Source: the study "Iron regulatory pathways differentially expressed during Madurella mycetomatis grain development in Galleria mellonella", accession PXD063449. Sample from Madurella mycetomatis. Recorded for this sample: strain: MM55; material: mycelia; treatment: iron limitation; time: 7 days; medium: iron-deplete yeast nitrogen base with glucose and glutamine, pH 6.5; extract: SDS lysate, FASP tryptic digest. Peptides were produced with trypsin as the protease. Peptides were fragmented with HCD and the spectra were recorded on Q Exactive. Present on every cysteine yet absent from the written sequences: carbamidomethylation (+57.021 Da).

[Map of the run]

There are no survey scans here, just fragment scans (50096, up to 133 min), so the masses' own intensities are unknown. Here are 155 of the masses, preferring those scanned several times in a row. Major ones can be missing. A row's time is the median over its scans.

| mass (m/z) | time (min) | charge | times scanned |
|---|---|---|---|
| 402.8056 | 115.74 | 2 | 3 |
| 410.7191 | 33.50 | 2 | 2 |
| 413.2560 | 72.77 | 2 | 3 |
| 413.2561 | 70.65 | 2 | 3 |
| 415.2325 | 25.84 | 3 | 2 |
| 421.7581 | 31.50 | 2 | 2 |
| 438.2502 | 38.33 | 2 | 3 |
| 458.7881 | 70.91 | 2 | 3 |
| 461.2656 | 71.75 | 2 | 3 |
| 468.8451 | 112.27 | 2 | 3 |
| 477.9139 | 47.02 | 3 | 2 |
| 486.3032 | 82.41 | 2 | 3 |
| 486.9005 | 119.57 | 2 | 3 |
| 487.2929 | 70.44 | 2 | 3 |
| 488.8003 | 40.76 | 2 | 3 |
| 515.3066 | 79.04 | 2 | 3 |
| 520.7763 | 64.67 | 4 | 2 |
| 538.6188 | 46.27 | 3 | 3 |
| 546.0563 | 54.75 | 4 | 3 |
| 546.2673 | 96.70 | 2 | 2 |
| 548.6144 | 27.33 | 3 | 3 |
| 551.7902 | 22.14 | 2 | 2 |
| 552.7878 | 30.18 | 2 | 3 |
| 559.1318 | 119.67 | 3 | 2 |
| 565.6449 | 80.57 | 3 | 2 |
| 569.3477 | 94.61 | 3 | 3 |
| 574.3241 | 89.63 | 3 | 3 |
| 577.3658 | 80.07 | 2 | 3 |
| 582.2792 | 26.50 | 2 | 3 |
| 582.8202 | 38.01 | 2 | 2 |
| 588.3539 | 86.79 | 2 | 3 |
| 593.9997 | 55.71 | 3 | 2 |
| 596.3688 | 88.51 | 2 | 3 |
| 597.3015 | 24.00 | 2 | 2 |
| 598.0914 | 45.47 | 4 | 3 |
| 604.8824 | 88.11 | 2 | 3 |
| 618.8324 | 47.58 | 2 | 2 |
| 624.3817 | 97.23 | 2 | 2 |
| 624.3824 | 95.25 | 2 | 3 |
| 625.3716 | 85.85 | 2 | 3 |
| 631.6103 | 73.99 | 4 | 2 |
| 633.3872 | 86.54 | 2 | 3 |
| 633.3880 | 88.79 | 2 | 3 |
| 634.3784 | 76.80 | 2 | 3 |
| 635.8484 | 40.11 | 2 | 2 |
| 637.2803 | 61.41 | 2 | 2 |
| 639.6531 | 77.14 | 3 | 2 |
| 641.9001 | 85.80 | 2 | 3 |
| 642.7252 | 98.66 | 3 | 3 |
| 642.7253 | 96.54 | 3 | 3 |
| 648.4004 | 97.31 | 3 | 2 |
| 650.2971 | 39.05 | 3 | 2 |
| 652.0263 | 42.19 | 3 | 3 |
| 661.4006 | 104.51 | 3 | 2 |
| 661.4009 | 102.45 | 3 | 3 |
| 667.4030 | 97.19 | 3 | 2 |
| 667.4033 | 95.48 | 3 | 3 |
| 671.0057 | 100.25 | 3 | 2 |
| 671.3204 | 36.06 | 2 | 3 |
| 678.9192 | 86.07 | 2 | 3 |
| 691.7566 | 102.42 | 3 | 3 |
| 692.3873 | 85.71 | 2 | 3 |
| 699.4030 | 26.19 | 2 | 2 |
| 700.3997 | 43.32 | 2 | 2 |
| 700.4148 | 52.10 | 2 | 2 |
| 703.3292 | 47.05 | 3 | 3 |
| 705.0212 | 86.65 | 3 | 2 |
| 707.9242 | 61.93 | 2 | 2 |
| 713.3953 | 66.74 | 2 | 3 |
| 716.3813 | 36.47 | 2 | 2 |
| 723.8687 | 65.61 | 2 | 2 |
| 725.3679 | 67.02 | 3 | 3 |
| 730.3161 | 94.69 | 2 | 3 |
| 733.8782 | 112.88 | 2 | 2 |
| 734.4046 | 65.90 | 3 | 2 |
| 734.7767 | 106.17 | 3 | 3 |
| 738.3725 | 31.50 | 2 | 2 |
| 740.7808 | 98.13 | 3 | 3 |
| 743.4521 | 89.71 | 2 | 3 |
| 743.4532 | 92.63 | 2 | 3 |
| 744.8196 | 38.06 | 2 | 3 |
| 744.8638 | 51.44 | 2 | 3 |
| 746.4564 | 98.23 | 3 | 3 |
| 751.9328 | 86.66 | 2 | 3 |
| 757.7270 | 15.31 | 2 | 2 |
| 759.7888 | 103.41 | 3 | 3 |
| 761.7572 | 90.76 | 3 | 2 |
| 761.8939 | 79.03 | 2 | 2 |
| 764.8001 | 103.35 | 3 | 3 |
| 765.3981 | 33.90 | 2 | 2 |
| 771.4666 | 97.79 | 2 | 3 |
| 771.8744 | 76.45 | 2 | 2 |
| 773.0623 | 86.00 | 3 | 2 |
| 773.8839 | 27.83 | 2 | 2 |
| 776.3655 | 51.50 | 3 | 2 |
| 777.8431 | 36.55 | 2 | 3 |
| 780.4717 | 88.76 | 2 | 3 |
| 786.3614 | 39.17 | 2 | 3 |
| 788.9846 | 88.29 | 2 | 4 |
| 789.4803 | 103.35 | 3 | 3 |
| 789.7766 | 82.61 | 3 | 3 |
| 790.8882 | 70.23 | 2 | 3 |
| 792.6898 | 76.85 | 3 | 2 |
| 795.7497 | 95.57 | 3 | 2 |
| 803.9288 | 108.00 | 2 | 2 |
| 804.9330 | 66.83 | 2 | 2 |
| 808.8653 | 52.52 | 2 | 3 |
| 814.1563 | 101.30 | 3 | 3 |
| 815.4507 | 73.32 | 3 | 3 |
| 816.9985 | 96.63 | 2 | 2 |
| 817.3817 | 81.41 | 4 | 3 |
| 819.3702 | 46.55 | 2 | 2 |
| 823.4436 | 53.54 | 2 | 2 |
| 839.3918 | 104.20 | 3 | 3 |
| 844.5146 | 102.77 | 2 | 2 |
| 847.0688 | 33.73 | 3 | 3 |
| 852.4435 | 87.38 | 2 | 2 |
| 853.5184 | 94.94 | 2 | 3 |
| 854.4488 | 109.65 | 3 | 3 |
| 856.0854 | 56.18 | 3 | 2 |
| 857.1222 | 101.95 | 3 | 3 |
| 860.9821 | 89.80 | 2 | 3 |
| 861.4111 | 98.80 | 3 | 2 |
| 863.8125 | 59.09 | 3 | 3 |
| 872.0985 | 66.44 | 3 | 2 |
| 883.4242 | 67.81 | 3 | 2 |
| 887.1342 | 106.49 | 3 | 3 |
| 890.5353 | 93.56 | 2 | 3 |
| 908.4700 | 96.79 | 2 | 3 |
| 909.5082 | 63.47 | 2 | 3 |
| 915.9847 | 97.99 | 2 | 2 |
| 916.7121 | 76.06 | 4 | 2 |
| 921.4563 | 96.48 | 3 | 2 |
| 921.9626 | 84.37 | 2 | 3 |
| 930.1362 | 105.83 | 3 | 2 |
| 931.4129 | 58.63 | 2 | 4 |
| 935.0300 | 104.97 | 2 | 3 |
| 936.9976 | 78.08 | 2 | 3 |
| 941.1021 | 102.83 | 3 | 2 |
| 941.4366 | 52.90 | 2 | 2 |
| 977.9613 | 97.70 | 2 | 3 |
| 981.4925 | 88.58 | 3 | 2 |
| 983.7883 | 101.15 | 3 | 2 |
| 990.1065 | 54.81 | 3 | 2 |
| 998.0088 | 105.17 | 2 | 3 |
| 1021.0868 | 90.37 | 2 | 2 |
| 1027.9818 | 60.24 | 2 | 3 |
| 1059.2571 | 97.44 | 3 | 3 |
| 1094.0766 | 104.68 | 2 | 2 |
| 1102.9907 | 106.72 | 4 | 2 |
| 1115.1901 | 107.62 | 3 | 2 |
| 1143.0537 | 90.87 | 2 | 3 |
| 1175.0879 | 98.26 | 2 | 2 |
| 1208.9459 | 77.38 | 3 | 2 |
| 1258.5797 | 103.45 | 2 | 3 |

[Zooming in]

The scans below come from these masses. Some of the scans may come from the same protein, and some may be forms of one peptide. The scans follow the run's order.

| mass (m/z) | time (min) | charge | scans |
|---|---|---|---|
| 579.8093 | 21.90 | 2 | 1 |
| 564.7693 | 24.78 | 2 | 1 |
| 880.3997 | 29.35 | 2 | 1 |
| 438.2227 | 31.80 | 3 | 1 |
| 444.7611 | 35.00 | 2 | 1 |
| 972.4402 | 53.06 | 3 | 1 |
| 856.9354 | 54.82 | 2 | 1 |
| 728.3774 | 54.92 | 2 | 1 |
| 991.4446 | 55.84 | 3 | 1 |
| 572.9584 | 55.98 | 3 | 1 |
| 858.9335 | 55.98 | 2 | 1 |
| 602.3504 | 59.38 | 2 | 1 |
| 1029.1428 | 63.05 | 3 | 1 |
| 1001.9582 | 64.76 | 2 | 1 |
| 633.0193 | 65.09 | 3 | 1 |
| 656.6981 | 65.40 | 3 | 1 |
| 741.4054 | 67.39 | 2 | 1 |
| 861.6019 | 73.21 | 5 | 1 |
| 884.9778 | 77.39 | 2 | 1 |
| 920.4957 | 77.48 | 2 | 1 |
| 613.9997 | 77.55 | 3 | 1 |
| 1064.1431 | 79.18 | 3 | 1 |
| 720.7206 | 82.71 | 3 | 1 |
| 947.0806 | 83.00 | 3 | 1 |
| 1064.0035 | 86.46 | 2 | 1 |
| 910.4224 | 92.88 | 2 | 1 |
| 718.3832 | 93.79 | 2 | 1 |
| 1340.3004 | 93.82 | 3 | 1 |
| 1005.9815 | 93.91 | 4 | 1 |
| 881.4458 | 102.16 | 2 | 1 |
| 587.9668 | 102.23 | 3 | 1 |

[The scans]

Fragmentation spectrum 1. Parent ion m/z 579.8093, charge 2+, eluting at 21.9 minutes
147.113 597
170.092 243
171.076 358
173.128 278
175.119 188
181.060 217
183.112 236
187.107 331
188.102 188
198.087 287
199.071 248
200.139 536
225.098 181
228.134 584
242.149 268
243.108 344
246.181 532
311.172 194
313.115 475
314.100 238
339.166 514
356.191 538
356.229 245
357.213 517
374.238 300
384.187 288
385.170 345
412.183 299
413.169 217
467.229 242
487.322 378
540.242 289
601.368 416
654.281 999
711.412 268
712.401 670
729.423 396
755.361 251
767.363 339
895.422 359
Fragment annotation: 147.113: y1; 188.102: a2; 198.087: b2-H2O; 199.071: b2-NH3; 200.139: int. VQ-CO; 228.134: int. VQ; 242.149: int. LQ; 243.108: int. QN; 246.181: y2; 313.115: b3-H2O; 314.100: b3-NH3; 356.191: int. QNL; 356.229: y3-H2O; 357.213: y3-NH3; 374.238: y3; 412.183: b4-H2O; 413.169: b4-NH3; 487.322: y4; 540.242: b5-H2O; 601.368: y5; 654.281: b6-H2O; 712.401: y6-NH3; 729.423: y6; 767.363: b7-H2O; 895.422: b8-H2O
Rank 1: QSDVQNLQVK
Certainty: confident, 99%
From: Isopenicillin N synthase (MMYC01_200574, A0A175WGJ3)

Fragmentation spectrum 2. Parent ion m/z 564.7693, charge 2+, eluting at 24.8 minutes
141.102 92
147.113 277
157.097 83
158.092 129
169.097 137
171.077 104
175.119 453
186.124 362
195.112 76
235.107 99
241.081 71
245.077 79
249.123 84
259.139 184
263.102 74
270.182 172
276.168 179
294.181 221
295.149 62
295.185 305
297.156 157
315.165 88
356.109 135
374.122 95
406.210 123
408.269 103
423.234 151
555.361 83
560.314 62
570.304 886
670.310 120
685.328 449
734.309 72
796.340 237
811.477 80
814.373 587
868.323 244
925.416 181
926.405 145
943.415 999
Fragment annotation: 158.092: y1-NH3; 169.097: b2-NH3; 175.119: y1; 186.124: b2; 235.107: int. DF-CO; 245.077: int. ED; 249.123: int. FT; 259.139: y2-NH3; 263.102: int. DF; 276.168: y2; 297.156: b3-H2O; 315.165: b3; 356.109: int. EED-H2O; 374.122: int. EED; 406.210: y3-NH3; 423.234: y3; 570.304: y4; 685.328: y5; 814.373: y6; 943.415: y7
Rank 1: GKEEDFFTR
Certainty: confident, 99%
From: Isopenicillin N synthase (MMYC01_200574, A0A175WGJ3)

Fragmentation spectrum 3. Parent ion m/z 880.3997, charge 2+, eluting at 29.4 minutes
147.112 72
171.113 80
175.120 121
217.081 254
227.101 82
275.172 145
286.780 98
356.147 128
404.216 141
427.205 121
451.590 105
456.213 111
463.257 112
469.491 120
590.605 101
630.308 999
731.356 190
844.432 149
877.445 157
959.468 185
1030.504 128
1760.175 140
Fragment annotation: 147.112: y1; 171.113: int. LG; 217.081: b2; 227.101: int. PE; 275.172: y3; 356.147: int. PEE; 404.216: y4; 630.308: y6; 731.356: y7; 844.432: y8; 959.468: y9; 1030.504: y10
Rank 1: TDLGGGDNADLTPEEGAK
Certainty: confident, 99%
From: C-factor (MMYC01_200636, A0A175WIK6)

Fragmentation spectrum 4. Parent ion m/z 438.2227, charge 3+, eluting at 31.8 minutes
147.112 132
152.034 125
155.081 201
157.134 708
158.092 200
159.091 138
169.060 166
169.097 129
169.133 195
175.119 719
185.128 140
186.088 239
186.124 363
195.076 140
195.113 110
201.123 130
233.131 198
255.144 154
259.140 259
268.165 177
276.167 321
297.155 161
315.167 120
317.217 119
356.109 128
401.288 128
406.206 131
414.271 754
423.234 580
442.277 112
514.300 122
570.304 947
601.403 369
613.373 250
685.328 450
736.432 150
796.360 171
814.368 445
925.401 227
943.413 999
Compared with scan 2, the neutral mass is about 184.12 Da heavier. Shared peaks include scan 2's y1, y2, y3, y4, y5, y6 and y7.
Fragment annotation: 157.134: a2; 158.092: y1-NH3; 175.119: y1; 185.128: b2; 186.124: int. GK; 259.140: y2-NH3; 276.167: y2; 297.155: int. GKE-H2O; 315.167: int. GKE; 406.206: y3-NH3; 423.234: y3; 570.304: y4; 685.328: y5; 796.360: y6-H2O; 814.368: y6; 925.401: y7-H2O; 943.413: y7
Rank 1: ALGKEEDFFTR
Certainty: confident, 99%
From: Isopenicillin N synthase (MMYC01_200574, A0A175WGJ3)

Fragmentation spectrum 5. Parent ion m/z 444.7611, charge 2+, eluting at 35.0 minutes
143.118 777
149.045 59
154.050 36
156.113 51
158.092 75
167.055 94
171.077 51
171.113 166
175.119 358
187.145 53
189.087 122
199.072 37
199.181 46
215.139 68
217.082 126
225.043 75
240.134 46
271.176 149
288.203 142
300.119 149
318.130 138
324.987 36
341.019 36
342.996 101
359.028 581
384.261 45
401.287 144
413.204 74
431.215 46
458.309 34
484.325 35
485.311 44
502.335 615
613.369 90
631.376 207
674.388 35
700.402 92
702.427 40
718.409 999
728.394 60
Fragment annotation: 143.118: a2; 158.092: y1-NH3; 171.113: b2; 175.119: y1; 187.145: int. TL-CO; 189.087: int. SE-CO; 199.072: int. SE-H2O; 215.139: int. TL; 217.082: int. SE; 240.134: b3-H2O; 271.176: y2-NH3; 288.203: y2; 300.119: int. SET-H2O; 318.130: int. SET; 384.261: y3-NH3; 401.287: y3; 431.215: int. LSET; 484.325: y4-H2O; 485.311: y4-NH3; 502.335: y4; 613.369: y5-H2O; 631.376: y5; 700.402: y6-H2O; 718.409: y6
Rank 1: GLSETLLR
Certainty: confident, 99%
From: Isopenicillin N synthase (MMYC01_200574, A0A175WGJ3)

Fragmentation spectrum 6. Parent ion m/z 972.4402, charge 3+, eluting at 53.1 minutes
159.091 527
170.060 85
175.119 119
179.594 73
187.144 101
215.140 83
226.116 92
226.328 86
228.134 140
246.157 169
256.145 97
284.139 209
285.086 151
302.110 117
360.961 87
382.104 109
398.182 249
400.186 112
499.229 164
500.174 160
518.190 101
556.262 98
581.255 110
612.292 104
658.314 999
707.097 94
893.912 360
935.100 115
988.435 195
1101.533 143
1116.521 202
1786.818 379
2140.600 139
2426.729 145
Fragment annotation: 159.091: imm. W; 175.119: y1; 187.144: int. TI-CO; 215.140: int. TI; 226.116: int. PAG; 246.157: y2; 256.145: int. PW-CO; 284.139: int. PW; 302.110: b2; 398.182: int. PWN; 499.229: int. TPWN; 500.174: b4-H2O; 518.190: b4; 658.314: y6; 893.912: y18²⁺; 988.435: y9; 1116.521: y10; 1786.818: y18
Rank 1: WDDTITPWNPAGTAGTDKNTDGPEEAR
Certainty: probable, 90%
From: Isopenicillin N synthase (MMYC01_200574, A0A175WGJ3)

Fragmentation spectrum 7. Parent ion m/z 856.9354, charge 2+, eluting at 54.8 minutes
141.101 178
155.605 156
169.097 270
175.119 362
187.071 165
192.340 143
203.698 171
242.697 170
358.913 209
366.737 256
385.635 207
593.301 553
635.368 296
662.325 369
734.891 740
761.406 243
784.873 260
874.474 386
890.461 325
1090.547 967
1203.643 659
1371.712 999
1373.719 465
Fragment annotation: 141.101: int. AP-CO; 169.097: int. AP; 175.119: y1; 187.071: int. DA; 662.325: y6; 734.891: y14²⁺; 761.406: y15-H2O²⁺; 874.474: y8; 1090.547: y10; 1371.712: y13
Rank 1: GDAPPALSELVQQSSGR with an M+1 precursor
Certainty: probable, 90%
From: C-factor (MMYC01_200636, A0A175WIK6)

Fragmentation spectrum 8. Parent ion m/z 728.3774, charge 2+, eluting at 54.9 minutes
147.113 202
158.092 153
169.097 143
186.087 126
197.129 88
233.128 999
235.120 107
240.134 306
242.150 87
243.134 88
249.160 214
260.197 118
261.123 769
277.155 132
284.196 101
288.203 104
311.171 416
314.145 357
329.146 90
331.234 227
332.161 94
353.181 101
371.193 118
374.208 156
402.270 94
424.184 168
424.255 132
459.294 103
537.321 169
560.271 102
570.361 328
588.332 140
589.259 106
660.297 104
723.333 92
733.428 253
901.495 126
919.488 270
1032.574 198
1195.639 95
Fragment annotation: 147.113: y1; 169.097: int. PA; 233.128: a2; 240.134: int. PAA; 249.160: int. YL-CO; 260.197: y2; 261.123: b2; 277.155: int. YL; 311.171: int. PAAA; 331.234: y3; 332.161: int. YPA; 374.208: int. PYL; 402.270: y4; 424.184: b3; 424.255: int. PAAAI; 560.271: int. PYLAD; 570.361: y6; 723.333: b6; 733.428: y7; 919.488: y9; 1032.574: y10; 1195.639: y11
Rank 1: YPYLADYPAAAIK
Certainty: confident, 99%
From: Isopenicillin N synthase (MMYC01_200574, A0A175WGJ3)

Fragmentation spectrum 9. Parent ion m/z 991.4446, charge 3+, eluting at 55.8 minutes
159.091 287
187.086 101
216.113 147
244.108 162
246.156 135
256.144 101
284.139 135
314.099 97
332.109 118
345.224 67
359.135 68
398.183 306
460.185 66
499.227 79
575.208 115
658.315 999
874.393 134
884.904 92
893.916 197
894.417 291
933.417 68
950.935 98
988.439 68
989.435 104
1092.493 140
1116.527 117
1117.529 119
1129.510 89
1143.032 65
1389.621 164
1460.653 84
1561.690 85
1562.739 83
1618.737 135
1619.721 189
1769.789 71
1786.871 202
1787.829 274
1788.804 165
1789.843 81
Compared with scan 6, the neutral mass is about 57.01 Da heavier. Shared peaks include scan 6's y2, y6, y9, y10 and y18²⁺. Shifted by that mass: scan 6's b4 to 575.208 (b5 here).
Fragment annotation: 159.091: imm. W; 216.113: a2; 244.108: b2; 246.156: y2; 256.144: int. PW-CO; 284.139: int. PW; 314.099: int. DDT-H2O; 332.109: int. DDT; 359.135: b3; 398.183: int. PWN; 499.227: int. TPWN; 575.208: b5; 658.315: y6; 874.393: y8; 884.904: y18-H2O²⁺; 893.916: y18²⁺; 894.417: y18²⁺ 13C; 950.935: y19²⁺; 988.439: y9; 1092.493: y21²⁺; 1116.527: y10; 1117.529: y10 13C; 1143.032: y22²⁺; 1389.621: y13; 1460.653: y14; 1561.690: y15; 1618.737: y16; 1769.789: y18-NH3
Rank 1: GWDDTITPWNPAGTAGTDKNTDGPEEAR
Certainty: confident, 99%
From: Isopenicillin N synthase (MMYC01_200574, A0A175WGJ3)

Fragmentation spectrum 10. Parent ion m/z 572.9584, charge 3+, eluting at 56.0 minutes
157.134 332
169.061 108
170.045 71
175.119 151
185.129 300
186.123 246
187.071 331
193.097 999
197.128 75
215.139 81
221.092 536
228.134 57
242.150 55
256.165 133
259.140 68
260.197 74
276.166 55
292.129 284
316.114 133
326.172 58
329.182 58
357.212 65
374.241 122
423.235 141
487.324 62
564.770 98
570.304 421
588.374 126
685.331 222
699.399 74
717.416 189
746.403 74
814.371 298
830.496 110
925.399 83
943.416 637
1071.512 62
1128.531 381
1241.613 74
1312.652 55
Against scan 4, this peptide measures about 404.21 Da heavier. The peaks in common include scan 4's y1, y2, y3, y4, y5, y6 and y7.
Fragment annotation: 157.134: int. AL-CO; 175.119: y1; 185.129: int. AL; 186.123: int. GK; 193.097: a2; 221.092: b2; 242.150: int. ALG; 256.165: int. ALA; 259.140: y2-NH3; 276.166: y2; 292.129: b3; 423.235: y3; 564.770: y9²⁺; 570.304: y4; 685.331: y5; 814.371: y6; 925.399: y7-H2O; 943.416: y7; 1071.512: y8; 1128.531: y9; 1241.613: y10; 1312.652: y11
Rank 1: GYALALGKEEDFFTR
Certainty: confident, 99%
From: Isopenicillin N synthase (MMYC01_200574, A0A175WGJ3)

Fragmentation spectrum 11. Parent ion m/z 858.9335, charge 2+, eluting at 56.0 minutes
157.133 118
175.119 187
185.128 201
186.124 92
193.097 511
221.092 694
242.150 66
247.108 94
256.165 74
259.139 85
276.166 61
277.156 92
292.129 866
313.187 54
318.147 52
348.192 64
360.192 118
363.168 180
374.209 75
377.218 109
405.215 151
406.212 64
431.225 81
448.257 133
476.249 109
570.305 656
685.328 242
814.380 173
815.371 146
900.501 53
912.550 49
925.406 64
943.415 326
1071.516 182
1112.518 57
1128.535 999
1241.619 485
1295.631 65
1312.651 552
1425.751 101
Same neutral mass as scan 10, at another charge and at about the same time. The peaks in common include scan 10's y4, y5, y6, y7, y8, y9, y10 and y11.
Fragment annotation: 157.133: int. AL-CO; 175.119: y1; 185.128: int. AL; 186.124: int. GK; 193.097: a2; 221.092: b2; 242.150: int. ALG; 256.165: int. ALA; 259.139: y2-NH3; 276.166: y2; 292.129: b3; 348.192: int. YAL; 377.218: a4; 405.215: b4; 406.212: y3-NH3; 448.257: a5; 476.249: b5; 570.305: y4; 685.328: y5; 814.380: y6; 925.406: y7-H2O; 943.415: y7; 1071.516: y8; 1128.535: y9; 1241.619: y10; 1295.631: y11-NH3; 1312.651: y11; 1425.751: y12
Rank 1: GYALALGKEEDFFTR
Certainty: confident, 99%
From: Isopenicillin N synthase (MMYC01_200574, A0A175WGJ3)

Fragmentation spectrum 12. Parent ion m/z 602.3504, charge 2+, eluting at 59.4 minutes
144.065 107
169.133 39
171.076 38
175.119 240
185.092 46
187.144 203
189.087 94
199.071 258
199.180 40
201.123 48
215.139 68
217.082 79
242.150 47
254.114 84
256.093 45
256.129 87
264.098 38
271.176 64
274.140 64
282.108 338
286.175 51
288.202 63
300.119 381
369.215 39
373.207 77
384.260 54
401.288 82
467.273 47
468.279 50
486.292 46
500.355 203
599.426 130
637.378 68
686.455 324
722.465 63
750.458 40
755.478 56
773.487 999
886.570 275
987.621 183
Fragment annotation: 175.119: y1; 187.144: int. TL-CO; 189.087: a2; 199.071: b2-H2O; 201.123: int. LS; 215.139: int. TL; 217.082: b2; 256.129: int. SSV-H2O; 271.176: y2-NH3; 274.140: int. SSV; 286.175: int. SVV; 288.202: y2; 300.119: b3-H2O; 373.207: int. SSVV; 384.260: y3-NH3; 401.288: y3; 500.355: y4; 599.426: y5; 686.455: y6; 755.478: y7-H2O; 773.487: y7; 886.570: y8; 987.621: y9
Rank 1: DTTLSSVVLIR
Certainty: confident, 99%
From: Isopenicillin N synthase (MMYC01_200574, A0A175WGJ3)

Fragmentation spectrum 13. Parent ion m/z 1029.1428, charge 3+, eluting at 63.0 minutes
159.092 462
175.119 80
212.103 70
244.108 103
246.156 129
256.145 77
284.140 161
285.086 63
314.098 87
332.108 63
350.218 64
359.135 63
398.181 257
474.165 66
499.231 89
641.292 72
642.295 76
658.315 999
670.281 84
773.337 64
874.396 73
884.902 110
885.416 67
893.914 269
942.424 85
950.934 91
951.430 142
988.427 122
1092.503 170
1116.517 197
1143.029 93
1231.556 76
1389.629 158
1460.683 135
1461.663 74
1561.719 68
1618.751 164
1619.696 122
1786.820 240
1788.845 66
Compared with scan 9, the neutral mass is about 113.09 Da heavier. Shared peaks include scan 9's y13, y14, y15, y16, y18²⁺, y19²⁺, y21²⁺ and y22²⁺.
Fragment annotation: 159.092: imm. W; 175.119: y1; 212.103: int. NP; 244.108: y4-NH3²⁺; 246.156: y2; 256.145: int. PW-CO; 284.140: int. PW; 314.098: int. DDT-H2O; 332.108: int. DDT; 359.135: int. GWD; 398.181: int. PWN; 474.165: int. GWDD; 499.231: int. TPWN; 641.292: y6-NH3; 658.315: y6; 670.281: b6-H2O; 773.337: y7; 874.396: y8; 884.902: y18-H2O²⁺; 893.914: y18²⁺; 942.424: y19-NH3²⁺; 950.934: y19²⁺; 951.430: y19²⁺ 13C; 988.427: y9; 1092.503: y21²⁺; 1116.517: y10; 1143.029: y22²⁺; 1231.556: y11; 1389.629: y13; 1460.683: y14; 1561.719: y15; 1618.751: y16; 1786.820: y18
Rank 1: LGWDDTITPWNPAGTAGTDKNTDGPEEAR
Certainty: confident, 99%
From: Isopenicillin N synthase (MMYC01_200574, A0A175WGJ3)

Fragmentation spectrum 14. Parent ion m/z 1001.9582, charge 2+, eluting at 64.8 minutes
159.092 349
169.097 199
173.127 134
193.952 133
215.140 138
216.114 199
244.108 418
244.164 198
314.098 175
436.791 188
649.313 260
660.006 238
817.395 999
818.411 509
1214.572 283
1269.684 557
Fragment annotation: 159.092: imm. W; 169.097: int. PA; 215.140: int. TI; 216.114: a2; 244.108: b2; 649.313: y7; 817.395: y9; 1214.572: y12
Rank 1: GWDDTITPWNPAGTAGTDK
Certainty: possible, 60%
Lower-ranked matches: other [possible, 40%]
From: Isopenicillin N synthase (MMYC01_200574, A0A175WGJ3), if the peptide is right

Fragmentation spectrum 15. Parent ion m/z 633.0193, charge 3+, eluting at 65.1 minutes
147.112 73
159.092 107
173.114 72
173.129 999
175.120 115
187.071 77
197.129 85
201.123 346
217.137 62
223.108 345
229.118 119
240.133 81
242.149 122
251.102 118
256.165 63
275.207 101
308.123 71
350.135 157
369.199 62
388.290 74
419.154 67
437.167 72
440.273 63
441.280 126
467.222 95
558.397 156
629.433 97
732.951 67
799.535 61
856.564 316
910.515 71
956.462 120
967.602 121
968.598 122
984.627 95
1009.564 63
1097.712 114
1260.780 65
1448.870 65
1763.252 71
Fragment annotation: 147.112: y1; 173.129: a2; 187.071: int. GE; 201.123: b2; 223.108: int. SY-CO; 242.149: int. LQ; 251.102: int. SY; 275.207: y2; 308.123: int. SYG; 350.135: int. YGE; 388.290: y3; 437.167: int. SYGE; 558.397: y5; 629.433: y6; 799.535: y8; 856.564: y9; 967.602: y10-NH3; 968.598: y10-NH3 13C; 984.627: y10; 1097.712: y11; 1260.780: y12
Rank 1: SISYGEYLQGGLAGLIKK
Certainty: confident, 99%
From: Isopenicillin N synthase (MMYC01_200574, A0A175WGJ3)

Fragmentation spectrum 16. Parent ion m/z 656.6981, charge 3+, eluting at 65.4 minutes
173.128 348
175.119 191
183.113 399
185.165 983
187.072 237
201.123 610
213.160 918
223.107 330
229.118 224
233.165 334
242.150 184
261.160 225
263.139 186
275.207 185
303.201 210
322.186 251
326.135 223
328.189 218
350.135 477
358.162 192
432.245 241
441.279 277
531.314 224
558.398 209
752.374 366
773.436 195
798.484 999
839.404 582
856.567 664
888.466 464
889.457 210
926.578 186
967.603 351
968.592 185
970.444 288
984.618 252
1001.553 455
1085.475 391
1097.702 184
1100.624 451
Against scan 15, this peptide measures about 71.04 Da heavier. The peaks in common include that scan's y2, y5, y9, y10 and y11.
Fragment annotation: 275.207: y2; 558.398: y5; 856.567: y9; 984.618: y10; 1097.702: y11
Rank 1: ASISYGEYLQGGLAGLIKK
Certainty: probable, 90%
From: Isopenicillin N synthase (MMYC01_200574, A0A175WGJ3)
Likely co-fragmented peptide: IVVLDIEVEGVK (2+, m/z 656.89): 213.160: b2; 303.201: y3; 432.245: y4; 531.314: y5; 773.436: y7; 888.466: y8; 1001.553: y9; 1100.624: y10

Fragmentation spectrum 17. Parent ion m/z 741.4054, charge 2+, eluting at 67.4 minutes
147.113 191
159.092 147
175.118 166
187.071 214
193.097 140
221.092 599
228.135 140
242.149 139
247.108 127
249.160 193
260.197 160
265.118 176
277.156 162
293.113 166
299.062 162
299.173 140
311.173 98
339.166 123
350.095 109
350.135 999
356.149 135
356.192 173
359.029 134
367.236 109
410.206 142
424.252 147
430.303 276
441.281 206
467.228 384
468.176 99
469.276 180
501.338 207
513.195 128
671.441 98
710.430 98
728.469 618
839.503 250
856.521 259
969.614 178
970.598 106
Fragment annotation: 147.113: y1; 187.071: int. GE; 193.097: a2; 221.092: b2; 228.135: int. GGL; 242.149: int. LQ; 249.160: int. YL-CO; 260.197: y2; 265.118: int. EY-CO; 277.156: int. YL; 293.113: int. EY; 299.173: int. LQG; 350.135: b3; 356.192: int. LQGG; 430.303: y4; 501.338: y5; 513.195: b4; 671.441: y7; 728.469: y8; 839.503: y9-NH3; 856.521: y9; 969.614: y10
Rank 1: YGEYLQGGLAGLIK
Certainty: confident, 99%
From: Isopenicillin N synthase (MMYC01_200574, A0A175WGJ3)

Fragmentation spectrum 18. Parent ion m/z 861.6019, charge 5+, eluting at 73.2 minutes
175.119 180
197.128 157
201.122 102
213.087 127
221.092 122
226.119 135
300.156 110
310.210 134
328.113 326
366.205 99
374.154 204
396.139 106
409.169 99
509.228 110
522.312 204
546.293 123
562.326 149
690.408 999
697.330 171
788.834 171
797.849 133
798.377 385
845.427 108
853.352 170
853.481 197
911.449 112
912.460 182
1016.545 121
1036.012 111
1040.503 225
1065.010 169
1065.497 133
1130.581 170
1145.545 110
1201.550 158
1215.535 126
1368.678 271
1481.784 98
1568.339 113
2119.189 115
Fragment annotation: 175.119: y1; 213.087: int. PD; 221.092: int. GY; 226.119: int. PQ; 328.113: int. PDD; 522.312: y4; 690.408: y6; 697.330: int. PQGWLD; 798.377: b7; 845.427: y14²⁺; 853.481: y7; 911.449: b8; 912.460: b8 13C; 1016.545: y8; 1036.012: y17²⁺; 1040.503: b9; 1130.581: y9; 1201.550: y20²⁺; 1368.678: y11; 1481.784: y12
Rank 1: TPQGWLDIEPDDTGYLVNCGSYMAHITHNYYPAPIHR with an M+2 precursor
Certainty: probable, 90%
From: Isopenicillin N synthase (MMYC01_200574, A0A175WGJ3)

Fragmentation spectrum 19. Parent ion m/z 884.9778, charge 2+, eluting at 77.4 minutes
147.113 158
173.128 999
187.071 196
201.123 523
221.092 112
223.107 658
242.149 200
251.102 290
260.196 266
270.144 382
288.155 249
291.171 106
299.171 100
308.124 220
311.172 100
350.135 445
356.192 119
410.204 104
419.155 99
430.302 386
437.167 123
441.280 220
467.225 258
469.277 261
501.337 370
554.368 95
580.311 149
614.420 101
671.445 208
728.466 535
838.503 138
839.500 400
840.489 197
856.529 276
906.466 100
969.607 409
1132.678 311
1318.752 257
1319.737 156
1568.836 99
Relative to scan 15, this peptide measures about 128.10 Da lighter. The peaks in common include scan 15's b2 and y1. Shifted by that mass: that scan's y3 to 260.196 (y2 here), y5 to 430.302 (y4 here), y6 to 501.337 (y5 here), y8 to 671.445 (y7 here), y9 to 728.466 (y8 here).
Fragment annotation: 147.113: y1; 173.128: a2; 187.071: int. GE; 201.123: b2; 221.092: int. YG; 223.107: int. SY-CO; 242.149: int. LQ; 251.102: int. SY; 260.196: y2; 270.144: b3-H2O; 288.155: b3; 299.171: int. LQG; 308.124: int. SYG; 350.135: int. YGE; 356.192: int. LQGG; 430.302: y4; 437.167: int. SYGE; 501.337: y5; 614.420: y6; 671.445: y7; 728.466: y8; 839.500: y9-NH3; 856.529: y9; 969.607: y10; 1132.678: y11; 1318.752: y13; 1568.836: y15
Rank 1: SISYGEYLQGGLAGLIK
Certainty: confident, 99%
From: Isopenicillin N synthase (MMYC01_200574, A0A175WGJ3)

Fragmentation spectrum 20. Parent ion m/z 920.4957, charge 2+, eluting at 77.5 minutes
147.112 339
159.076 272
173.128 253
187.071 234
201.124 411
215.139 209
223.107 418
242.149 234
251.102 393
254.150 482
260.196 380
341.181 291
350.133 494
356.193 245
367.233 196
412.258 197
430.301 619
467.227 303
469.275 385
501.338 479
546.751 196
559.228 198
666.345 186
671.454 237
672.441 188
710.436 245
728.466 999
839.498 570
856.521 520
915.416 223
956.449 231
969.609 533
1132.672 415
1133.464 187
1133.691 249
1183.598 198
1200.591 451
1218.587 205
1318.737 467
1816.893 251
Relative to scan 19, this peptide measures about 71.04 Da heavier. Shared peaks include scan 19's y2, y4, y5, y8, y9, y10, y11 and y13.
Fragment annotation: 147.112: y1; 159.076: b2; 173.128: int. SI-CO; 187.071: int. GE; 201.124: int. SI; 223.107: int. SY-CO; 242.149: int. LQ; 251.102: int. SY; 254.150: b3-H2O; 260.196: y2; 341.181: b4-H2O; 350.133: int. YGE; 356.193: int. LQGG; 430.301: y4; 501.338: y5; 728.466: y8; 839.498: y9-NH3; 856.521: y9; 969.609: y10; 1132.672: y11; 1318.737: y13
Rank 1: ASISYGEYLQGGLAGLIK
Certainty: confident, 99%
From: Isopenicillin N synthase (MMYC01_200574, A0A175WGJ3)

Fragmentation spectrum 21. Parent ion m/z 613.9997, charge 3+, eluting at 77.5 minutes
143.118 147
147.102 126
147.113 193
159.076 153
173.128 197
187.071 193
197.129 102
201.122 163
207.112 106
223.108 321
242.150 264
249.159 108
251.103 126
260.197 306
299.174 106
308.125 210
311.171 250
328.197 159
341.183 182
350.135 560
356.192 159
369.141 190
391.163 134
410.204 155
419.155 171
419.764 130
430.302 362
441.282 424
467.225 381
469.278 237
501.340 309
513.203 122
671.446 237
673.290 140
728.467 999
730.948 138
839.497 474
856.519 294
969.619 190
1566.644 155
The same neutral mass as scan 20, in a different charge state and at about the same time. Shared peaks include scan 20's b2, y1, y2, y4, y5, y8, y9 and y10.
Fragment annotation: 147.113: y1; 159.076: b2; 242.150: int. GLA; 260.197: y2; 299.174: int. LQG; 308.125: int. SYG; 341.183: b4-H2O; 350.135: int. YGE; 356.192: int. LQGG; 430.302: y4; 501.340: y5; 671.446: y7; 728.467: y8; 839.497: y9-NH3; 856.519: y9; 969.619: y10
Rank 1: ASISYGEYLQGGLAGLIK
Certainty: confident, 99%
From: Isopenicillin N synthase (MMYC01_200574, A0A175WGJ3)

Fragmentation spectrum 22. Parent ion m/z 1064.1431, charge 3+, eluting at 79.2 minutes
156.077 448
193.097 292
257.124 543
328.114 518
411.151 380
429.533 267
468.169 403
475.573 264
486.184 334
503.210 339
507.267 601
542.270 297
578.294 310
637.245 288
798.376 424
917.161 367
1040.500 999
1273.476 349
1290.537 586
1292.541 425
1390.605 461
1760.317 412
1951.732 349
Fragment annotation: 156.077: y1; 257.124: y2; 328.114: int. PDD; 486.184: int. PDDTG; 503.210: int. YMAH; 507.267: y4; 798.376: b7; 1040.500: b9; 1290.537: y11
Rank 1: TPQGWLDIEPDDTGYLVNCGSYMAHITH
Certainty: probable, 90%
From: Isopenicillin N synthase (MMYC01_200574, A0A175WGJ3)

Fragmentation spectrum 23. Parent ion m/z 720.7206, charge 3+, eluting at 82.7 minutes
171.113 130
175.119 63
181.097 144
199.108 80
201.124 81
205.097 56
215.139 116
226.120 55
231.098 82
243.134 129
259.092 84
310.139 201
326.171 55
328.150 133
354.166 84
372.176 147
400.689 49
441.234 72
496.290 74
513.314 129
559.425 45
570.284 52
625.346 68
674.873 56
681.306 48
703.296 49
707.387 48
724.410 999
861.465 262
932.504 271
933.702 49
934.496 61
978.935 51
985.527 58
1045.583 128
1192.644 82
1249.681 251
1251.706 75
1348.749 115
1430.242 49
Fragment annotation: 171.113: a2; 175.119: y1; 181.097: b2-H2O; 199.108: b2; 205.097: int. GF; 215.139: int. EL-CO; 226.120: int. PQ; 231.098: int. TE; 243.134: int. EL; 259.092: int. EE; 310.139: b3-H2O; 328.150: b3; 354.166: int. ELE-H2O; 372.176: int. ELE; 441.234: b4; 496.290: y4-NH3; 513.314: y4; 625.346: y11²⁺; 674.873: y12²⁺; 681.306: b6-H2O; 707.387: y6-NH3; 724.410: y6; 861.465: y7; 932.504: y8; 1045.583: y9; 1249.681: y11; 1348.749: y12
Rank 1: PTELEELVGFIAHPNPQIR
Certainty: confident, 99%
From: Protein HGH1 homolog (MMYC01_209866, A0A175VQ52)

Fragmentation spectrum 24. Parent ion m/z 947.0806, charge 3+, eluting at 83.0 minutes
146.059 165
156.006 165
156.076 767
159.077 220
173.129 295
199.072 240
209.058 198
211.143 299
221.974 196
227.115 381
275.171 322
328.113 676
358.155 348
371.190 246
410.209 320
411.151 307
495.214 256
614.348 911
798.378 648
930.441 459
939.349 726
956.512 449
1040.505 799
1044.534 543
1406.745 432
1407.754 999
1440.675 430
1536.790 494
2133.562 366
Relative to scan 22, this peptide measures about 351.19 Da lighter. Recurring here: that scan's b7, b9 and y1. Moved by the same mass: that scan's y11 to 939.349 (y8 here).
Fragment annotation: 156.076: y1; 227.115: y2; 328.113: int. PDD; 358.155: y3; 798.378: b7; 939.349: y8; 1040.505: b9
Rank 1: TPQGWLDIEPDDTGYLVNCGSYMAH
Certainty: probable, 90%
From: Isopenicillin N synthase (MMYC01_200574, A0A175WGJ3)

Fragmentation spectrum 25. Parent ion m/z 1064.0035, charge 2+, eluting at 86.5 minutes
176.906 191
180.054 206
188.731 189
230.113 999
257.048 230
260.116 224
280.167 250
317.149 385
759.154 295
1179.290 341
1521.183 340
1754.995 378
Fragment annotation: no assignments
Rank 1: no reliable match

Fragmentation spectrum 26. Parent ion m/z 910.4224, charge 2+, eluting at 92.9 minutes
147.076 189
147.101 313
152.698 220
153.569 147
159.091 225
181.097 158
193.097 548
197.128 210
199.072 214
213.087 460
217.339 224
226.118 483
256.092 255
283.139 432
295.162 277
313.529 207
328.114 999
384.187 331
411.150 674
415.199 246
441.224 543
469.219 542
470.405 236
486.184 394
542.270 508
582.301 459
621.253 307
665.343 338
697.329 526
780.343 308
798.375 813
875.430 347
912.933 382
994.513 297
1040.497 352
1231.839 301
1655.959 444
Fragment annotation: 159.091: imm. W; 181.097: b2-H2O; 283.139: int. PQG; 295.162: y2; 328.114: int. PDD; 384.187: b4; 415.199: int. WLD; 469.219: int. PQGW; 486.184: int. PDDTG; 582.301: int. PQGWL; 665.343: b6-H2O; 697.329: int. PQGWLD; 780.343: y7; 798.375: b7; 1040.497: b9
Rank 1: TPQGWLDIEPDDTGYL
Certainty: probable, 90%
From: Isopenicillin N synthase (MMYC01_200574, A0A175WGJ3)

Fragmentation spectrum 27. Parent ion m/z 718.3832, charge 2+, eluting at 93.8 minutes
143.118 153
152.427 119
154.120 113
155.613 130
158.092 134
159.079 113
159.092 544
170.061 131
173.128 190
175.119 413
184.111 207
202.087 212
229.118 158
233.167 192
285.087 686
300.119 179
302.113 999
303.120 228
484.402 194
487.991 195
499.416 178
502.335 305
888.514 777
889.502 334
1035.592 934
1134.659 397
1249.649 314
Fragment annotation: 158.092: y1-NH3; 159.092: imm. W; 175.119: y1; 302.113: b2; 502.335: y4; 888.514: y8; 1035.592: y9; 1134.659: y10
Rank 1: WDVFGLSETLLR
Certainty: probable, 90%
From: Isopenicillin N synthase (MMYC01_200574, A0A175WGJ3)

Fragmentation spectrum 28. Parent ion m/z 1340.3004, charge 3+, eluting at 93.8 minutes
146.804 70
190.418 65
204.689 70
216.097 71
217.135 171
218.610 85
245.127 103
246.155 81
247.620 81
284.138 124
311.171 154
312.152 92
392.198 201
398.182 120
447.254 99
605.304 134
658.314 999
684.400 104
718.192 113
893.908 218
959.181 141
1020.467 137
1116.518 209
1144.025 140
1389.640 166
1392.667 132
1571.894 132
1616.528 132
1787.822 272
Fragment annotation: 216.097: b2; 217.135: int. PF-CO; 245.127: int. PF; 246.155: y2; 284.138: int. PW; 311.171: b3-H2O; 312.152: b3-NH3; 392.198: int. PFF; 398.182: int. PWN; 605.304: int. PFFVN; 658.314: y6; 893.908: y18²⁺; 1116.518: y10; 1787.822: y33-H2O²⁺
Rank 1: QSLPFFVNLGWDDTITPWNPAGTAGTDKNTDGPEEAR with an M+1 precursor
Certainty: possible, 55%
Lower-ranked matches: other [possible, 45%]
From: Isopenicillin N synthase (MMYC01_200574, A0A175WGJ3), if the peptide is right

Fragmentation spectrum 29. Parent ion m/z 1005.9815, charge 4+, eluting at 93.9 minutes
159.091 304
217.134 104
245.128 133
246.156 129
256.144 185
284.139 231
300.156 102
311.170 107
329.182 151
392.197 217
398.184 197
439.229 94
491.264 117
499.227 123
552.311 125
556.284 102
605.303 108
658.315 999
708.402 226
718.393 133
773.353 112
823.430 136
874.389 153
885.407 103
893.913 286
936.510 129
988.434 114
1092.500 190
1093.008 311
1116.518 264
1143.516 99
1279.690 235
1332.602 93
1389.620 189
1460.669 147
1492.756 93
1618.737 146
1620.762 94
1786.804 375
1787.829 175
Fragment annotation: 159.091: imm. W; 217.134: int. PF-CO; 245.128: int. PF; 246.156: y2; 256.144: int. PW-CO; 284.139: int. PW; 311.170: b3-H2O; 329.182: b3; 392.197: int. PFF; 398.184: int. PWN; 491.264: int. PFFV; 499.227: int. TPWN; 658.315: y6; 718.393: int. PFFVNL; 874.389: y8; 885.407: y18-NH3²⁺; 893.913: y18²⁺; 988.434: y9; 1092.500: y21²⁺; 1093.008: y21²⁺ 13C; 1116.518: y10; 1332.602: y12; 1389.620: y13; 1460.669: y14; 1618.737: y16; 1620.762: b14; 1786.804: y18; 1787.829: y33-H2O²⁺
Rank 1: QSLPFFVNLGWDDTITPWNPAGTAGTDKNTDGPEEAR with an M+3 precursor
Certainty: probable, 85%
Lower-ranked matches: other [unlikely, 15%]
From: Isopenicillin N synthase (MMYC01_200574, A0A175WGJ3)

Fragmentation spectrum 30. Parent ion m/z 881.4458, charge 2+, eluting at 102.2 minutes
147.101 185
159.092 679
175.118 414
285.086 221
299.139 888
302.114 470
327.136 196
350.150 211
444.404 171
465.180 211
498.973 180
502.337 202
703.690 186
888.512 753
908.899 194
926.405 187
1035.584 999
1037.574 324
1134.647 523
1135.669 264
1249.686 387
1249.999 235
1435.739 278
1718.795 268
Compared with scan 27, the neutral mass is about 326.13 Da heavier. Recurring here: that scan's y1, y4, y8, y9 and y10.
Fragment annotation: 159.092: imm. W; 175.118: y1; 299.139: a2; 302.114: int. WD; 327.136: b2; 350.150: int. YW; 465.180: int. YWD; 502.337: y4; 888.512: y8; 1035.584: y9; 1134.647: y10; 1249.686: y11; 1435.739: y12
Rank 1: YYWDVFGLSETLLR
Certainty: confident, 99%
From: Isopenicillin N synthase (MMYC01_200574, A0A175WGJ3)

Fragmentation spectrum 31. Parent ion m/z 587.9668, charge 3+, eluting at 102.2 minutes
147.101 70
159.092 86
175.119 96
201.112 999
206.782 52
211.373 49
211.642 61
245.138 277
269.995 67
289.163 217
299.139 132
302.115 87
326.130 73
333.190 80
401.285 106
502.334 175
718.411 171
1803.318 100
Compared with scan 5, this peptide measures about 873.37 Da heavier. Shared peaks include scan 5's y1, y3, y4 and y6.
Fragment annotation: 159.092: imm. W; 175.119: y1; 299.139: a2; 401.285: y3; 502.334: y4; 718.411: y6
Rank 1: YYWDVFGLSETLLR
Certainty: probable, 90%
From: Isopenicillin N synthase (MMYC01_200574, A0A175WGJ3)

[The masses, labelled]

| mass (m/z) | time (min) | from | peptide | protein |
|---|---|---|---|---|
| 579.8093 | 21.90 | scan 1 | QSDVQNLQVK | Isopenicillin N synthase (A0A175WGJ3) |
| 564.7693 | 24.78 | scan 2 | GKEEDFFTR | Isopenicillin N synthase (A0A175WGJ3) |
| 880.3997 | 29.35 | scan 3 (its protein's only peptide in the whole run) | TDLGGGDNADLTPEEGAK | C-factor (A0A175WIK6) (rests on one peptide) |
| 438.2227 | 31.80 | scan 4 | ALGKEEDFFTR | Isopenicillin N synthase (A0A175WGJ3) |
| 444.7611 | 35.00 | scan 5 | GLSETLLR | Isopenicillin N synthase (A0A175WGJ3) |
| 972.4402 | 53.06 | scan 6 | WDDTITPWNPAGTAGTDKNTDGPEEAR | Isopenicillin N synthase (A0A175WGJ3) |
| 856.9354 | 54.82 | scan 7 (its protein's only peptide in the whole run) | GDAPPALSELVQQSSGR with an M+1 precursor | C-factor (A0A175WIK6) (rests on one peptide) |
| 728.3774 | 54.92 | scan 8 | YPYLADYPAAAIK | Isopenicillin N synthase (A0A175WGJ3) |
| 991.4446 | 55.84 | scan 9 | GWDDTITPWNPAGTAGTDKNTDGPEEAR | Isopenicillin N synthase (A0A175WGJ3) |
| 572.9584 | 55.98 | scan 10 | GYALALGKEEDFFTR | Isopenicillin N synthase (A0A175WGJ3) |
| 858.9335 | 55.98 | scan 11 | GYALALGKEEDFFTR | Isopenicillin N synthase (A0A175WGJ3) |
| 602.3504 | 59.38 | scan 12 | DTTLSSVVLIR | Isopenicillin N synthase (A0A175WGJ3) |
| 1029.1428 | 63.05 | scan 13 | LGWDDTITPWNPAGTAGTDKNTDGPEEAR | Isopenicillin N synthase (A0A175WGJ3) |
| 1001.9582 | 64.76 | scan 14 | GWDDTITPWNPAGTAGTDK (uncertain) | Isopenicillin N synthase (A0A175WGJ3), if the peptide is right |
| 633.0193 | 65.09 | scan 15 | SISYGEYLQGGLAGLIKK | Isopenicillin N synthase (A0A175WGJ3) |
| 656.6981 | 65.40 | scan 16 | ASISYGEYLQGGLAGLIKK | Isopenicillin N synthase (A0A175WGJ3) |
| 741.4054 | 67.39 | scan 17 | YGEYLQGGLAGLIK | Isopenicillin N synthase (A0A175WGJ3) |
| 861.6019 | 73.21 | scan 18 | TPQGWLDIEPDDTGYLVNCGSYMAHITHNYYPAPIHR with an M+2 precursor | Isopenicillin N synthase (A0A175WGJ3) |
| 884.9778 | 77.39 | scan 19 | SISYGEYLQGGLAGLIK | Isopenicillin N synthase (A0A175WGJ3) |
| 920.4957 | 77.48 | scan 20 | ASISYGEYLQGGLAGLIK | Isopenicillin N synthase (A0A175WGJ3) |
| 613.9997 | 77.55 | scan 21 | ASISYGEYLQGGLAGLIK | Isopenicillin N synthase (A0A175WGJ3) |
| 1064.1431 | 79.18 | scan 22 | TPQGWLDIEPDDTGYLVNCGSYMAHITH | Isopenicillin N synthase (A0A175WGJ3) |
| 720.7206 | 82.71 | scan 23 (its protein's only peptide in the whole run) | PTELEELVGFIAHPNPQIR | Protein HGH1 homolog (A0A175VQ52) (rests on one peptide) |
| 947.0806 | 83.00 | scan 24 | TPQGWLDIEPDDTGYLVNCGSYMAH | Isopenicillin N synthase (A0A175WGJ3) |
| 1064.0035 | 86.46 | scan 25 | no label | - |
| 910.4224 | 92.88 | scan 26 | TPQGWLDIEPDDTGYL | Isopenicillin N synthase (A0A175WGJ3) |
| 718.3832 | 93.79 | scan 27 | WDVFGLSETLLR | Isopenicillin N synthase (A0A175WGJ3) |
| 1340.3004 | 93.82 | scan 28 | QSLPFFVNLGWDDTITPWNPAGTAGTDKNTDGPEEAR with an M+1 precursor (uncertain) | Isopenicillin N synthase (A0A175WGJ3), if the peptide is right |
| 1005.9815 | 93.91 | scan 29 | QSLPFFVNLGWDDTITPWNPAGTAGTDKNTDGPEEAR with an M+3 precursor | Isopenicillin N synthase (A0A175WGJ3) |
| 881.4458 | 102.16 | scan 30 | YYWDVFGLSETLLR | Isopenicillin N synthase (A0A175WGJ3) |
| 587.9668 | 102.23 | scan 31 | YYWDVFGLSETLLR | Isopenicillin N synthase (A0A175WGJ3) |

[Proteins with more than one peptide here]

- Scans 1, 2, 4, 5, 6, 8, 9, 10, 11, 12, 13, 15, 16, 17, 18, 19, 20, 21, 22, 24, 26, 27, 29, 30 and 31: 22 peptides of Isopenicillin N synthase (MMYC01_200574, A0A175WGJ3). These scans cover residues 145-173, 178-201, 225-271 and 280-335 of its 339 residues. Scans 14 and 28 may belong here too.
- Scans 3 and 7: 2 peptides of C-factor (MMYC01_200636, A0A175WIK6). These scans cover residues 38-54 and 196-213 of its 256 residues.